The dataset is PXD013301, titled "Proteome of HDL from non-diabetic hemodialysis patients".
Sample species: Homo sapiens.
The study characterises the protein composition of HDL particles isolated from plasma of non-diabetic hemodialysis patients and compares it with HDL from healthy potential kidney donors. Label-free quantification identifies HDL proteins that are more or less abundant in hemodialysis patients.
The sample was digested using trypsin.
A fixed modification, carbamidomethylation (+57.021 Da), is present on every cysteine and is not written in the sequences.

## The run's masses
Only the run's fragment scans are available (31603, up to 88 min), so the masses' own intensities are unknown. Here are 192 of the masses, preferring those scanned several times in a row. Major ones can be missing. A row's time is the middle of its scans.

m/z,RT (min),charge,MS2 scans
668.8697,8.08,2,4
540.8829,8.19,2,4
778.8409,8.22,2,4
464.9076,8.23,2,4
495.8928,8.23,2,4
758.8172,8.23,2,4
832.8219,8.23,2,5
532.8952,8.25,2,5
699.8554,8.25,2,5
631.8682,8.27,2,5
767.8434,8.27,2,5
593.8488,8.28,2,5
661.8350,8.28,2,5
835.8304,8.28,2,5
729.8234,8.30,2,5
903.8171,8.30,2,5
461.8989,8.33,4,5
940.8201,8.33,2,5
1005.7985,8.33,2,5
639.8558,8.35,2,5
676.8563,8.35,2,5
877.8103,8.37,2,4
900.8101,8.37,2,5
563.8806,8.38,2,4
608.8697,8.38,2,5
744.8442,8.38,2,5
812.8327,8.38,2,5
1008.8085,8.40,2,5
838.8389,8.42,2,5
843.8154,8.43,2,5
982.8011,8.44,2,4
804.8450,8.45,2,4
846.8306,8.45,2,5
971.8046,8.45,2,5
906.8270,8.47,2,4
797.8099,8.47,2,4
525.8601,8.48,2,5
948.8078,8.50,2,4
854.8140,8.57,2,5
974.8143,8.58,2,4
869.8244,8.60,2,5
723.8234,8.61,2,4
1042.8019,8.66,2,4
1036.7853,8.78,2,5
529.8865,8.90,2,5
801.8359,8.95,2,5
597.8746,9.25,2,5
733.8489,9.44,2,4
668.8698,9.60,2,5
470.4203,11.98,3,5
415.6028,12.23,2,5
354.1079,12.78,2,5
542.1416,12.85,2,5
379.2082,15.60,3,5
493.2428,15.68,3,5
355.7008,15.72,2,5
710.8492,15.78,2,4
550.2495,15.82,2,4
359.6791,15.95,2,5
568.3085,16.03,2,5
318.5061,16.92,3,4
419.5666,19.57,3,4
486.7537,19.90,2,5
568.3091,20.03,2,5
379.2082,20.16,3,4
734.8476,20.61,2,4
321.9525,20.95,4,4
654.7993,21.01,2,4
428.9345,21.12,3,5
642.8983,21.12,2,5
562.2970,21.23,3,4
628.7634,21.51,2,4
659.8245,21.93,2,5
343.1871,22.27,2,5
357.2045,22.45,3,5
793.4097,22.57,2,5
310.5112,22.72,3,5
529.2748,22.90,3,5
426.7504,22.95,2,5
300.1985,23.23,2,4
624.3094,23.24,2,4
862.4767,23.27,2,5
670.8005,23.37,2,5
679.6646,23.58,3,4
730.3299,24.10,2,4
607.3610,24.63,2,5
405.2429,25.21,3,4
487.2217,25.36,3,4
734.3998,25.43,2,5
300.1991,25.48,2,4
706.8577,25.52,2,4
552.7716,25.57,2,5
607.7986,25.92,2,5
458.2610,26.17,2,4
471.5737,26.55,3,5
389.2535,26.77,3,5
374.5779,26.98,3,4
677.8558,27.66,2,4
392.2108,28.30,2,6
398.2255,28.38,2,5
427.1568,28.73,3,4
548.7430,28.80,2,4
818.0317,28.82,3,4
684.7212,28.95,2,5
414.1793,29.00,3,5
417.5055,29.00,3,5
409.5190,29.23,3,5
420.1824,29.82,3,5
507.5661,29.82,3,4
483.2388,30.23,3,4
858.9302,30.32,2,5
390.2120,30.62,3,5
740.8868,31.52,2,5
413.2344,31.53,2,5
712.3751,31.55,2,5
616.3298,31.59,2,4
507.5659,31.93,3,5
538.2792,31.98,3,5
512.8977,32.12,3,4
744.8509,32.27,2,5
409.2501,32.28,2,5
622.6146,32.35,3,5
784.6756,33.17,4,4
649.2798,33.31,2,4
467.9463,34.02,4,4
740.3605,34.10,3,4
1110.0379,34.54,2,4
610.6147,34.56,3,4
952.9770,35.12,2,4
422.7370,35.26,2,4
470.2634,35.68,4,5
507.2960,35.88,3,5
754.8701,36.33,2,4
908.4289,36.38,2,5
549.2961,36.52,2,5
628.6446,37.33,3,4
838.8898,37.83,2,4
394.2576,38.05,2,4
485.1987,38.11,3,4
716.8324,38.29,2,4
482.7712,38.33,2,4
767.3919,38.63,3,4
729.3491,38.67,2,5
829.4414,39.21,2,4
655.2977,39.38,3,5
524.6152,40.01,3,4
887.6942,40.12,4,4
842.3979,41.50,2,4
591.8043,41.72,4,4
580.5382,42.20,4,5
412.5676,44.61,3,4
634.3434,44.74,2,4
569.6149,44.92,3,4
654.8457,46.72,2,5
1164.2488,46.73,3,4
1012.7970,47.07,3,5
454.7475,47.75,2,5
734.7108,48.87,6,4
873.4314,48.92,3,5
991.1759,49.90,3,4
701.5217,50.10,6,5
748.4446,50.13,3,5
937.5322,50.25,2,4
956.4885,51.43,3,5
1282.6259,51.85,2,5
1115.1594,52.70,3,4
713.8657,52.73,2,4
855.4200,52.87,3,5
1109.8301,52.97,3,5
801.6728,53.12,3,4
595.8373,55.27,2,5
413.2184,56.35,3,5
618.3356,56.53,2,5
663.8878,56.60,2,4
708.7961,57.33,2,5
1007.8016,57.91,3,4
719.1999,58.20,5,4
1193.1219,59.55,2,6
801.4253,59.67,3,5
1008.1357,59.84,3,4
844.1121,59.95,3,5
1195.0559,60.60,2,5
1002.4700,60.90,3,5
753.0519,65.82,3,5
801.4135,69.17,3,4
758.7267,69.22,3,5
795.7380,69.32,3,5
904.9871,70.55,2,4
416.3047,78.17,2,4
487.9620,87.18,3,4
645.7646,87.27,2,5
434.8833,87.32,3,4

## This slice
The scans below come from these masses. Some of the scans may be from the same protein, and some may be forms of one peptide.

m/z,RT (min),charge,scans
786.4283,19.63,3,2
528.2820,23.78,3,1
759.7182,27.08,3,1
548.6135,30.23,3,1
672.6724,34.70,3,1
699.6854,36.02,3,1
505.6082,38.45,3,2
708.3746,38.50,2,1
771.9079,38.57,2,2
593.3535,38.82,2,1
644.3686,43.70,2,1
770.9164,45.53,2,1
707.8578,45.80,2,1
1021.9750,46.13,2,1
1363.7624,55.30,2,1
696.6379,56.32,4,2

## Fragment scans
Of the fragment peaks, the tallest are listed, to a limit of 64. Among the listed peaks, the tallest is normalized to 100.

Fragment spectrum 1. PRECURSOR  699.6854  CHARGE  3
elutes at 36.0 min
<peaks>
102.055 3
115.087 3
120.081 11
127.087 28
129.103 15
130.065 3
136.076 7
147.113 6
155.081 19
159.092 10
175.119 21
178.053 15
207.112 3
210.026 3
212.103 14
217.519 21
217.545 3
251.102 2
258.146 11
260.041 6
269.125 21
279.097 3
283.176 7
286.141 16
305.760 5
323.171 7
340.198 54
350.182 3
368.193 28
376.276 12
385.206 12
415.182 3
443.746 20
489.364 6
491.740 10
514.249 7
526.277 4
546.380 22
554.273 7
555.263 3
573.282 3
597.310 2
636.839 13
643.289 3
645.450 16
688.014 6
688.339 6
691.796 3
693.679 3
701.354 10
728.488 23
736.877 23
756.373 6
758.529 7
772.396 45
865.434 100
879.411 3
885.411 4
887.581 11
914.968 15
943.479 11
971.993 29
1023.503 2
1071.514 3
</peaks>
Candidates, best first:
* GPGGAWAAEVISN(+0.98)ARENIQR: 0.55
Peak labels:
y1: 175.119
y7^2: 443.746
y16^2: 914.968
y17^2: 943.479
y18^2: 971.993
b2: 155.081
b3: 212.103
b4: 269.125
y9-NH3: 1071.514
a2: 127.087
p-H2O^3: 693.679
Imm-E: 102.055
Imm-W: 159.092

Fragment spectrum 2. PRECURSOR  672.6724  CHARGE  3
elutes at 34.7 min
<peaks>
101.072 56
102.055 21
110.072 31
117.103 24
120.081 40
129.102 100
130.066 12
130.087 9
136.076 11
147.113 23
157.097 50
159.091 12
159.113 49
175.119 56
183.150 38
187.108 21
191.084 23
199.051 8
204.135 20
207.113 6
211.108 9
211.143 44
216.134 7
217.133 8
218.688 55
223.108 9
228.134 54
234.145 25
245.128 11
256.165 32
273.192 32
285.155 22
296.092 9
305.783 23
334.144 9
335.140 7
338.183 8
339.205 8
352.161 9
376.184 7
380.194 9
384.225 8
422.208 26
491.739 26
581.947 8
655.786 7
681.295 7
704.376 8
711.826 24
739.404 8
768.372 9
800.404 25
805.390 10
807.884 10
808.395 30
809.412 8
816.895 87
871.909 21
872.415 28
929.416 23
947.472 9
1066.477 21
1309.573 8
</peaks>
Candidates, best first:
* VGVQPILNEHTFCVGMSK: 0.99
Peak labels:
y1: 147.113
y2: 234.145
y4: 422.208
y6: 681.295
y8: 929.416
y9: 1066.477
y11: 1309.573
y12^2: 711.826
y13^2: 768.372
y14^2: 816.895
b2: 157.097
b3: 256.165
b4: 384.225
y1-NH3: 130.087
y2-H2O: 216.134
y14-H2O^2: 807.884
y14-NH3^2: 808.395
y15-H2O^2: 871.909
y15-NH3^2: 872.415
a2: 129.102
PI-CO internal: 183.150
PI internal: 211.143
VQ internal: 228.134
GVQ internal: 285.155
QPI internal: 339.205
PILNEH internal: 704.376
Imm-Q: 101.072
Imm-E: 102.055
Imm-H: 110.072
Imm-F: 120.081

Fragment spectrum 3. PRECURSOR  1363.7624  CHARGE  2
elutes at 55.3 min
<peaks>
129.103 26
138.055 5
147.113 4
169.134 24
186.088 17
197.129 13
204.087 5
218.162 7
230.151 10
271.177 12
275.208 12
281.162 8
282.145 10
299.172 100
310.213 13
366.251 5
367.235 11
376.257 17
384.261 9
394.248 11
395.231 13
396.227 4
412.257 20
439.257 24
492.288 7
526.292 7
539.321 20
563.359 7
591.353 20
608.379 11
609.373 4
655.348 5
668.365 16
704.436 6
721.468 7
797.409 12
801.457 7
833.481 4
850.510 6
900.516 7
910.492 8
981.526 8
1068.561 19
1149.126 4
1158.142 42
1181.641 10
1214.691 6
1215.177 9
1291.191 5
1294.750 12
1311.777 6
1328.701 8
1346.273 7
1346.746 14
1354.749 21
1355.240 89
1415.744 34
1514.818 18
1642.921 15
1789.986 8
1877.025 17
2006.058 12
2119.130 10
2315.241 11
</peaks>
Candidates, best first:
* QGLLPVLESFKVSFLSALEEYTKK: 0.90
Peak labels:
y1: 147.113
y2: 275.208
y3: 376.257
y4: 539.321
y5: 668.365
y6: 797.409
y7: 910.492
y8: 981.526
y9: 1068.561
y10: 1181.641
y11: 1328.701
y12: 1415.744
y13: 1514.818
y14: 1642.921
y15: 1789.986
y16: 1877.025
y17: 2006.058
y18: 2119.130
y20: 2315.241
y20^2: 1158.142
y21^2: 1214.691
b2: 186.088
b3: 299.172
b4: 412.257
b6: 608.379
b7: 721.468
b8: 850.510
b12: 1311.777
y1-H2O: 129.103
y20-H2O^2: 1149.126
b3-H2O: 281.162
b3-NH3: 282.145
b4-H2O: 394.248
b4-NH3: 395.231
b5-NH3: 492.288
b6-NH3: 591.353
b7-NH3: 704.436
b8-NH3: 833.481
b12-NH3: 1294.750
b17-NH3^2: 900.516
a3: 271.177
a4: 384.261
p-H2O^2: 1354.749
p-NH3^2: 1355.240
PV-CO internal: 169.134
PV internal: 197.129
TK internal: 230.151
LPV internal: 310.213
PVLE internal: 439.257
PVLES internal: 526.292

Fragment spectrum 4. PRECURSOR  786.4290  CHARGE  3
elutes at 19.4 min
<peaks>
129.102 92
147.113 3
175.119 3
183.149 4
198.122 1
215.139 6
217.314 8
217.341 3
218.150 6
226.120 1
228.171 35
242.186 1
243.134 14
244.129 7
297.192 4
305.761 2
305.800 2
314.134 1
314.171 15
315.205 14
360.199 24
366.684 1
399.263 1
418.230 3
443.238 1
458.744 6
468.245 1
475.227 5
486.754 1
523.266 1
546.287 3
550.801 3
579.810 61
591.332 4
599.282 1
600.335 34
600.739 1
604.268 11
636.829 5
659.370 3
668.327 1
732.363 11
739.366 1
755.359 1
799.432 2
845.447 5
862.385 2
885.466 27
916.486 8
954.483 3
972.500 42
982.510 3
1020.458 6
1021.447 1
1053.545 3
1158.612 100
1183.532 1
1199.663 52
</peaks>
Candidates, best first: unassigned

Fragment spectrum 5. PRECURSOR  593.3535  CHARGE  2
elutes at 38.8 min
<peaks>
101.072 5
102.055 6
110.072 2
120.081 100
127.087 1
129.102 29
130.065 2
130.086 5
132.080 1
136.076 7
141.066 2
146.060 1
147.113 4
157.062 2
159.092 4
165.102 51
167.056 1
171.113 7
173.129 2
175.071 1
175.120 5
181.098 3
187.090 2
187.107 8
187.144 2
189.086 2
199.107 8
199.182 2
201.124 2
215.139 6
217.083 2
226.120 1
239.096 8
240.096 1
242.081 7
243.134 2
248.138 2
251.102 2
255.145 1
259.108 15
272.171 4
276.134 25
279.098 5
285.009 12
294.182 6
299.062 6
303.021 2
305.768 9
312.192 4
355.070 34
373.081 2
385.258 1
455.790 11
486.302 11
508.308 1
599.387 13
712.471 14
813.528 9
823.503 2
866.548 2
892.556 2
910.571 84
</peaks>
Candidates, best first:
* FQPTLLTLPR: 0.99
Peak labels:
y1: 175.120
y2: 272.171
y3: 385.258
y4: 486.302
y5: 599.387
y6: 712.471
y8: 910.571
y8^2: 455.790
b2: 276.134
y2-NH3: 255.145
y8-H2O: 892.556
b2-NH3: 259.108
a2: 248.138
PT-CO internal: 171.113
PT-H2O internal: 181.098
TL-CO internal: 187.144
PT internal: 199.107
TL internal: 215.139
QP internal: 226.120
PTL-H2O internal: 294.182
PTL internal: 312.192
Imm-Q: 101.072
Imm-F: 120.081

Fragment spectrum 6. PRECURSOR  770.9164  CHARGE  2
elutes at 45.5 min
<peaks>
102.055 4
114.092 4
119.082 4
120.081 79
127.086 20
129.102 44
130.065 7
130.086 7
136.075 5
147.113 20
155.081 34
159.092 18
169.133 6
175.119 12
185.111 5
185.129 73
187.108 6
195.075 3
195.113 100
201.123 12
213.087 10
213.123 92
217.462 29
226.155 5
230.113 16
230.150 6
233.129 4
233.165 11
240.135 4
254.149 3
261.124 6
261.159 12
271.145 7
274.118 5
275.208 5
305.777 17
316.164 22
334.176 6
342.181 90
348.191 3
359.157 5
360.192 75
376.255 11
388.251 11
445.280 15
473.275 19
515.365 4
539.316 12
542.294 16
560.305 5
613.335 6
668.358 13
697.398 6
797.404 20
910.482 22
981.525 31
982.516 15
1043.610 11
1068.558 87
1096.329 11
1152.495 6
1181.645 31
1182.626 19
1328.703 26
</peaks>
Compared with scan 3, the neutral mass is about 1185.69 Da lighter. Recurring here: that scan's y4, y5, y6, y7, y8, y9, y10 and y11.
Candidates, best first:
* (+26.02)-VSFLSALEEYTKK: 0.90
Peak labels:
y1: 147.113
y2: 275.208
y3: 376.255
y4: 539.316
y5: 668.358
y6: 797.404
y7: 910.482
y8: 981.525
y9: 1068.558
y10: 1181.645
y11: 1328.703
b2: 213.123
b3: 360.192
b4: 473.275
b5: 560.305
y1-H2O: 129.102
y1-NH3: 130.086
b2-H2O: 195.113
b3-H2O: 342.181
b5-H2O: 542.294
b6-H2O: 613.335
a2: 185.129
a4: 445.280
LS internal: 201.123
TK internal: 230.150
FL-CO internal: 233.165
FL internal: 261.159
SFL internal: 348.191
Imm-E: 102.055
Imm-F: 120.081
Imm-Y: 136.075

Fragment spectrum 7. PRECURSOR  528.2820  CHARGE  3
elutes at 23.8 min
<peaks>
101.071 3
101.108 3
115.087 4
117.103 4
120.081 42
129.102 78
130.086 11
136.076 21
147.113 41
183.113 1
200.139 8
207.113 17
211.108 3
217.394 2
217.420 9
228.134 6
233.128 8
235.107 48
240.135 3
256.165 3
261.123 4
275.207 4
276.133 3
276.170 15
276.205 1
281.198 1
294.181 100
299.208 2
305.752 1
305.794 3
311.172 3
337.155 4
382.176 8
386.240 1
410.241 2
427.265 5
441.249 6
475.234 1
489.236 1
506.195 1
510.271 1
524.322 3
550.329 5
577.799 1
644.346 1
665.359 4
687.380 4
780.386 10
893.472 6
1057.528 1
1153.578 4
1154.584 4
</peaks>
Candidates, best first: no reliable match
Several fragments fit a peptide of similar m/z: AKVQPYLDDFQKK (3+), giving y1 147.113, b2 200.139, y2 275.207, b3 299.208, b4 427.265, b5 524.322, y5 665.359, b6 687.380, y6 780.386, y7 893.472

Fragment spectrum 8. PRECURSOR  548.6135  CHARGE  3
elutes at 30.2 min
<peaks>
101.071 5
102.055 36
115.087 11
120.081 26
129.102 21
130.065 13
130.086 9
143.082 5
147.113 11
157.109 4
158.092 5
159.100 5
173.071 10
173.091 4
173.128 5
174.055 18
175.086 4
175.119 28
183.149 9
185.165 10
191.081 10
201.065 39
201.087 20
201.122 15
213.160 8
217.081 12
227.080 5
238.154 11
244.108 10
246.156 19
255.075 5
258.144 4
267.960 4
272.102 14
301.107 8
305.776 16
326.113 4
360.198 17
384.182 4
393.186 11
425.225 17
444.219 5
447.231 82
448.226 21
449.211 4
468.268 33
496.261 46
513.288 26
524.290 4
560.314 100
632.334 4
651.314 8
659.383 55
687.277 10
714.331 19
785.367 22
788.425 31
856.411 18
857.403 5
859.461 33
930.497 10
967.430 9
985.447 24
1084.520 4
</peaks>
Candidates, best first:
* RGPGGAW(+31.99)AAEVISNAR: 0.90
Peak labels:
y1: 175.119
y2: 246.156
y3: 360.198
y4: 447.231
y5: 560.314
y6: 659.383
y7: 788.425
y8: 859.461
y9: 930.497
b5: 425.225
b6: 496.261
b7: 714.331
b8: 785.367
b8^2: 393.186
b9: 856.411
b10: 985.447
b11: 1084.520
y1-H2O: 157.109
y1-NH3: 158.092
b8-H2O^2: 384.182
b10-H2O: 967.430
a6: 468.268
AA-CO internal: 115.087
AA internal: 143.082
AE-CO internal: 173.091
IS-CO internal: 173.128
VI-CO internal: 185.165
AE internal: 201.087
IS internal: 201.122
VI internal: 213.160
Imm-E: 102.055

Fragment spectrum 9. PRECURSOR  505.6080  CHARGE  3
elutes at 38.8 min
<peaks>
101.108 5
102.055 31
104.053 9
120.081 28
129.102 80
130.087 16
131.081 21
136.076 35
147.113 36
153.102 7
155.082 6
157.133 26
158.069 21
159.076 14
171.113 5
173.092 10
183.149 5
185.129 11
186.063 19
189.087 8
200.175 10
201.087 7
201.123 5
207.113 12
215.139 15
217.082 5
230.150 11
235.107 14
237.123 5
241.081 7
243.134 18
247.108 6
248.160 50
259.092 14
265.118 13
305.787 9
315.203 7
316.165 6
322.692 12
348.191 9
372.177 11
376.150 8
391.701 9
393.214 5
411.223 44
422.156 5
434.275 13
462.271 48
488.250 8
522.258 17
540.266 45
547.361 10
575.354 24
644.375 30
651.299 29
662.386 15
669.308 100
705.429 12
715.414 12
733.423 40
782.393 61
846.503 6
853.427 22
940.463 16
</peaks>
Candidates, best first:
* KVSFLSALEEYTK: 0.99
Peak labels:
y1: 147.113
y2: 248.160
y3: 411.223
y4: 540.266
y5: 669.308
y6: 782.393
y6^2: 391.701
y7: 853.427
y8: 940.463
b3: 315.203
b4: 462.271
b5: 575.354
b6: 662.386
b7: 733.423
b8: 846.503
y1-H2O: 129.102
y1-NH3: 130.087
y2-H2O: 230.150
y3-H2O: 393.214
y4-H2O: 522.258
y5-H2O: 651.299
b6-H2O: 644.375
b6-H2O^2: 322.692
b7-H2O: 715.414
a1: 101.108
a2: 200.175
a4: 434.275
a5: 547.361
a7: 705.429
SA-CO internal: 131.081
AL-CO internal: 157.133
SA internal: 159.076
AL internal: 185.129
LS internal: 201.123
SF-CO internal: 207.113
LE-CO internal: 215.139
SF internal: 235.107
YT-CO internal: 237.123
EE-H2O internal: 241.081
LE internal: 243.134
YT-H2O internal: 247.108
EE internal: 259.092
YT internal: 265.118
SFL internal: 348.191
LEE internal: 372.177
EEY internal: 422.156
Imm-E: 102.055
Imm-F: 120.081
Imm-Y: 136.076

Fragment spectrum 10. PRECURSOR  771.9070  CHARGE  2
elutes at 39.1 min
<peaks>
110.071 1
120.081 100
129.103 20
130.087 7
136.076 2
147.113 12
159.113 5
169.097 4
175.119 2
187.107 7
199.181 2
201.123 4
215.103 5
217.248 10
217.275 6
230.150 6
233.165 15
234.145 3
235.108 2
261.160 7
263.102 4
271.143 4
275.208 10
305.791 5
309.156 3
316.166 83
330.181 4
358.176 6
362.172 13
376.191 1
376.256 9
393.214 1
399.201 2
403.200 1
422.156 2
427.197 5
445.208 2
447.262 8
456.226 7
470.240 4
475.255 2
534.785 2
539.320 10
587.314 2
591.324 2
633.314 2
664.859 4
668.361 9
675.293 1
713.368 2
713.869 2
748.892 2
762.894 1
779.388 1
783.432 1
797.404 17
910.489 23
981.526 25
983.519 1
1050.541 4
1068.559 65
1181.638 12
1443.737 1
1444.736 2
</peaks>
Against scan 6, this peptide measures about 1.98 Da heavier. The peaks in common include scan 6's y3, y4, y5, y6, y7, y8, y9 and y10. Moved by the same mass: scan 6's b2 to 215.103, b3 to 362.172, b4 to 475.255.
Candidates, best first:
* VS(+27.99)FLSALEEYTKK: 0.70
* (+27.99)-VSFLSALEEYTKK: 0.20
Same sequence; the site is what is uncertain.
Peak labels, assuming the first:
y1: 147.113
y2: 275.208
y3: 376.256
y4: 539.320
y5: 668.361
y6: 797.404
y6^2: 399.201
y7: 910.489
y8: 981.526
y9: 1068.559
y9^2: 534.785
y10: 1181.638
y10^2: 591.324
y11^2: 664.859
y12: 1443.737
b2: 215.103
b3: 362.172
b4: 475.255
y1-H2O: 129.103
y1-NH3: 130.087
y6-H2O: 779.388
y9-H2O: 1050.541
y12-H2O^2: 713.368
a2: 187.107
a4: 447.262
LS internal: 201.123
TK internal: 230.150
FL-CO internal: 233.165
S(+27.99)F-CO internal: 235.108
FL internal: 261.160
S(+27.99)F internal: 263.102
YTK internal: 393.214
EEY internal: 422.156
Imm-F: 120.081
Imm-Y: 136.076
y12-H2O^2 13C: 713.869
y12 13C: 1444.736

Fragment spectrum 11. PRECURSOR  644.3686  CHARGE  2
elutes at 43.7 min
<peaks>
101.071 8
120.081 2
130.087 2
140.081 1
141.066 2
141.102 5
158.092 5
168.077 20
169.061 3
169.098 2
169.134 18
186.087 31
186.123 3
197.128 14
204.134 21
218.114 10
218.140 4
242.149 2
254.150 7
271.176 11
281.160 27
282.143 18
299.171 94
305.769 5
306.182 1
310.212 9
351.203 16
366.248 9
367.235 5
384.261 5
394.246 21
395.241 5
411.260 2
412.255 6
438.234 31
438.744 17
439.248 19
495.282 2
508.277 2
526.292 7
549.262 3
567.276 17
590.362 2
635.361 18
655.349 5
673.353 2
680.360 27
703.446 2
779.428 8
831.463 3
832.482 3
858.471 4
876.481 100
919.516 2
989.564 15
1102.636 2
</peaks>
Candidates, best first: not identified

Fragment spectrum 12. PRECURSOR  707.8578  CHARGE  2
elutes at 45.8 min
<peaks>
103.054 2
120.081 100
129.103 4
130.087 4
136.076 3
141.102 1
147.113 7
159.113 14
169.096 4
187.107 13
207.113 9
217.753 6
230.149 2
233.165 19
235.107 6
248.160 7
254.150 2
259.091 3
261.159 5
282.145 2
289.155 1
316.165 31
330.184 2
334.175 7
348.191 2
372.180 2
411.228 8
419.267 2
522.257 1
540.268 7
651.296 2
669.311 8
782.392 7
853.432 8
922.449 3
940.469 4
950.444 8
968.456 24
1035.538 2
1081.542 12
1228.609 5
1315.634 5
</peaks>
Relative to scan 9, this peptide measures about 100.10 Da lighter. The peaks in common include that scan's y1, y2, y3, y4, y5, y6 and y7.
Candidates, best first:
* VSFLS(+27.99)ALEEYTK: 0.90
Peak labels:
y1: 147.113
y2: 248.160
y3: 411.228
y4: 540.268
y5: 669.311
y6: 782.392
y7: 853.432
y8: 968.456
y9: 1081.542
y10: 1228.609
y11: 1315.634
b2: 187.107
b3: 334.175
y1-H2O: 129.103
y1-NH3: 130.087
y2-H2O: 230.149
y4-H2O: 522.257
y5-H2O: 651.296
y8-H2O: 950.444
b2-H2O: 169.096
b3-H2O: 316.165
a2: 159.113
SF-CO internal: 207.113
FL-CO internal: 233.165
SF internal: 235.107
EE internal: 259.091
FL internal: 261.159
SFL-H2O internal: 330.184
SFL internal: 348.191
Imm-F: 120.081
Imm-Y: 136.076

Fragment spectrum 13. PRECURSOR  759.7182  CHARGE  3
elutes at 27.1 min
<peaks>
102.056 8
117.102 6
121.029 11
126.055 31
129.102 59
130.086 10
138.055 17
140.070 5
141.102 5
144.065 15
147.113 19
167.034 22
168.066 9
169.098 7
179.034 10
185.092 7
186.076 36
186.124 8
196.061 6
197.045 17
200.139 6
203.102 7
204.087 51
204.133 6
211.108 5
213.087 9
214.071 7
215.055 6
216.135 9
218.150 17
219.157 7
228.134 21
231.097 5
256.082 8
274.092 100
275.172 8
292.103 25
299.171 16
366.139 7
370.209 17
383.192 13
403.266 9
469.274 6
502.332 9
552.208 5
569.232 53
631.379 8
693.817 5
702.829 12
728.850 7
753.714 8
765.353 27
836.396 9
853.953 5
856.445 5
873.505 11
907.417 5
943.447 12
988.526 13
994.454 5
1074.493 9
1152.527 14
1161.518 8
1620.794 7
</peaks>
Candidates, best first: none found

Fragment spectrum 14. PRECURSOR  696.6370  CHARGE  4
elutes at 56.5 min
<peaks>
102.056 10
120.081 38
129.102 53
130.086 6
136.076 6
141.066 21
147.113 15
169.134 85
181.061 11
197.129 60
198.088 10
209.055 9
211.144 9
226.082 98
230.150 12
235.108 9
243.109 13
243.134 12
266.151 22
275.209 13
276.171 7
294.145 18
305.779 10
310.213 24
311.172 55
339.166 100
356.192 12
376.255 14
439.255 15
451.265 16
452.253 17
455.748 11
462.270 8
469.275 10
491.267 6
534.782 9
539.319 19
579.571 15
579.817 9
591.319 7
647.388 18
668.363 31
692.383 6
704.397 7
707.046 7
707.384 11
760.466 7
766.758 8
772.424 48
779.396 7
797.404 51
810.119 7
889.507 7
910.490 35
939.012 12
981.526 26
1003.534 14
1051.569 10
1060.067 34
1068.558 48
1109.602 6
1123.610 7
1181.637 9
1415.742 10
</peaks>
Candidates, best first: none found

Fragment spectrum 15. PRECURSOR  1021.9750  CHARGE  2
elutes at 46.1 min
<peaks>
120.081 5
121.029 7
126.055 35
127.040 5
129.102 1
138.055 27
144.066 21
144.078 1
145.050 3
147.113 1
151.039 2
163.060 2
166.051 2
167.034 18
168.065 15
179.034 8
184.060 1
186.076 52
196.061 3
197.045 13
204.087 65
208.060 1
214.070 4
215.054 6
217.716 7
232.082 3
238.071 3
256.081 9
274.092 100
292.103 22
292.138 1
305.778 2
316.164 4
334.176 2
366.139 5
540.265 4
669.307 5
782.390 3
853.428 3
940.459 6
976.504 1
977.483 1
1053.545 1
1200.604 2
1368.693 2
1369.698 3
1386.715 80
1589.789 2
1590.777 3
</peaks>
Candidates, best first:
* VSFLSALEEYTK, carrying O-linked sugar of composition HexNAc1Hex1NeuAc1 (+656.228 Da) at an undetermined site: 0.90
Peak labels:
y1: 147.113
y4: 540.265
y5: 669.307
y6: 782.390
y7: 853.428
y8: 940.459
y9: 1053.545
y10: 1200.604
b3: 334.176
b9: 976.504
y1-H2O: 129.102
b3-H2O: 316.164
ox HexNAc fragment: 138.055
ox HexNAc fragment: 144.066
ox HexNAc-2H2O: 168.065
ox HexNAc-H2O: 186.076
ox HexNAc: 204.087
ox NeuAc-H2O: 274.092
ox NeuAc: 292.103
ox HexHexNAc: 366.139
Y0: 1386.715
Y1: 1589.789
Imm-F: 120.081

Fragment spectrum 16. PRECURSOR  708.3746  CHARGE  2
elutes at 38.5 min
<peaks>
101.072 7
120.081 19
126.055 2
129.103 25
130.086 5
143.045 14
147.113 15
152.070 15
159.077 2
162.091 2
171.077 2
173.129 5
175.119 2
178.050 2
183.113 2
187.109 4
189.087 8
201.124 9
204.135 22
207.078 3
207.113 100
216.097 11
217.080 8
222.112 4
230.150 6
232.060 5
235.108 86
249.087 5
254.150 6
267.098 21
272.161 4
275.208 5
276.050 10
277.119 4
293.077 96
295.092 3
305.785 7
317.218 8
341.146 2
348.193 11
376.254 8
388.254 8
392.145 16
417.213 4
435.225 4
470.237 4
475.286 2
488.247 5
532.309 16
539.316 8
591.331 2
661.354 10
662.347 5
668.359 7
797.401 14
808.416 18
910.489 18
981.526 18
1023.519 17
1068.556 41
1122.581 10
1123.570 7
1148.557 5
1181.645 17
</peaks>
Against scan 3, the neutral mass is about 1310.78 Da lighter. Shared peaks include that scan's y3, y4, y5, y6, y7, y8, y9 and y10.
Candidates, best first:
* SFLSALEEYTKK: 0.99
Peak labels:
y1: 147.113
y2: 275.208
y3: 376.254
y4: 539.316
y5: 668.359
y6: 797.401
y7: 910.489
y8: 981.526
y9: 1068.556
y10: 1181.645
y10^2: 591.331
b2: 235.108
b3: 348.193
b4: 435.225
y1-H2O: 129.103
y1-NH3: 130.086
b4-H2O: 417.213
b5-H2O: 488.247
a2: 207.113
SA internal: 159.077
LS-CO internal: 173.129
LS-H2O internal: 183.113
LS internal: 201.124
TK internal: 230.150
LSA-H2O internal: 254.150
LSA internal: 272.161
Imm-F: 120.081

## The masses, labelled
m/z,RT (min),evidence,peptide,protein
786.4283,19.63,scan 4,unassigned,-
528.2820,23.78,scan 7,unassigned,-
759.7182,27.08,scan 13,unassigned,-
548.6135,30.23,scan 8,RGPGGAW(+31.99)AAEVISNAR,SAA2
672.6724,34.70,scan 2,VGVQPILNEHTFCVGMSK,HPR
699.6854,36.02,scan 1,GPGGAWAAEVISN(+0.98)ARENIQR (uncertain),"SAA2, if the peptide is right"
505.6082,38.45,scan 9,KVSFLSALEEYTK,APOA1
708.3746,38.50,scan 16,SFLSALEEYTKK,APOA1
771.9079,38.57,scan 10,VS(+27.99)FLSALEEYTKK (site uncertain),APOA1
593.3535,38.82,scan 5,FQPTLLTLPR,SERPING1
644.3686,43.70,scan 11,unassigned,-
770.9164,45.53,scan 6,(+26.02)-VSFLSALEEYTKK,APOA1
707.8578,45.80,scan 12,VSFLS(+27.99)ALEEYTK,APOA1
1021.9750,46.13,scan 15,"VSFLSALEEYTK and O-linked sugar of composition HexNAc1Hex1NeuAc1 (+656.228 Da), position not fixed by the fragments",APOA1
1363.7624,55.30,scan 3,QGLLPVLESFKVSFLSALEEYTKK,APOA1
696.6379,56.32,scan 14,unassigned,-

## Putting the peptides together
- Scans 3, 6, 9, 10, 12, 15 and 16: 5 peptides of Apolipoprotein A-I (APOA1, P02647). These scans cover residues 240-263 of its 267 residues.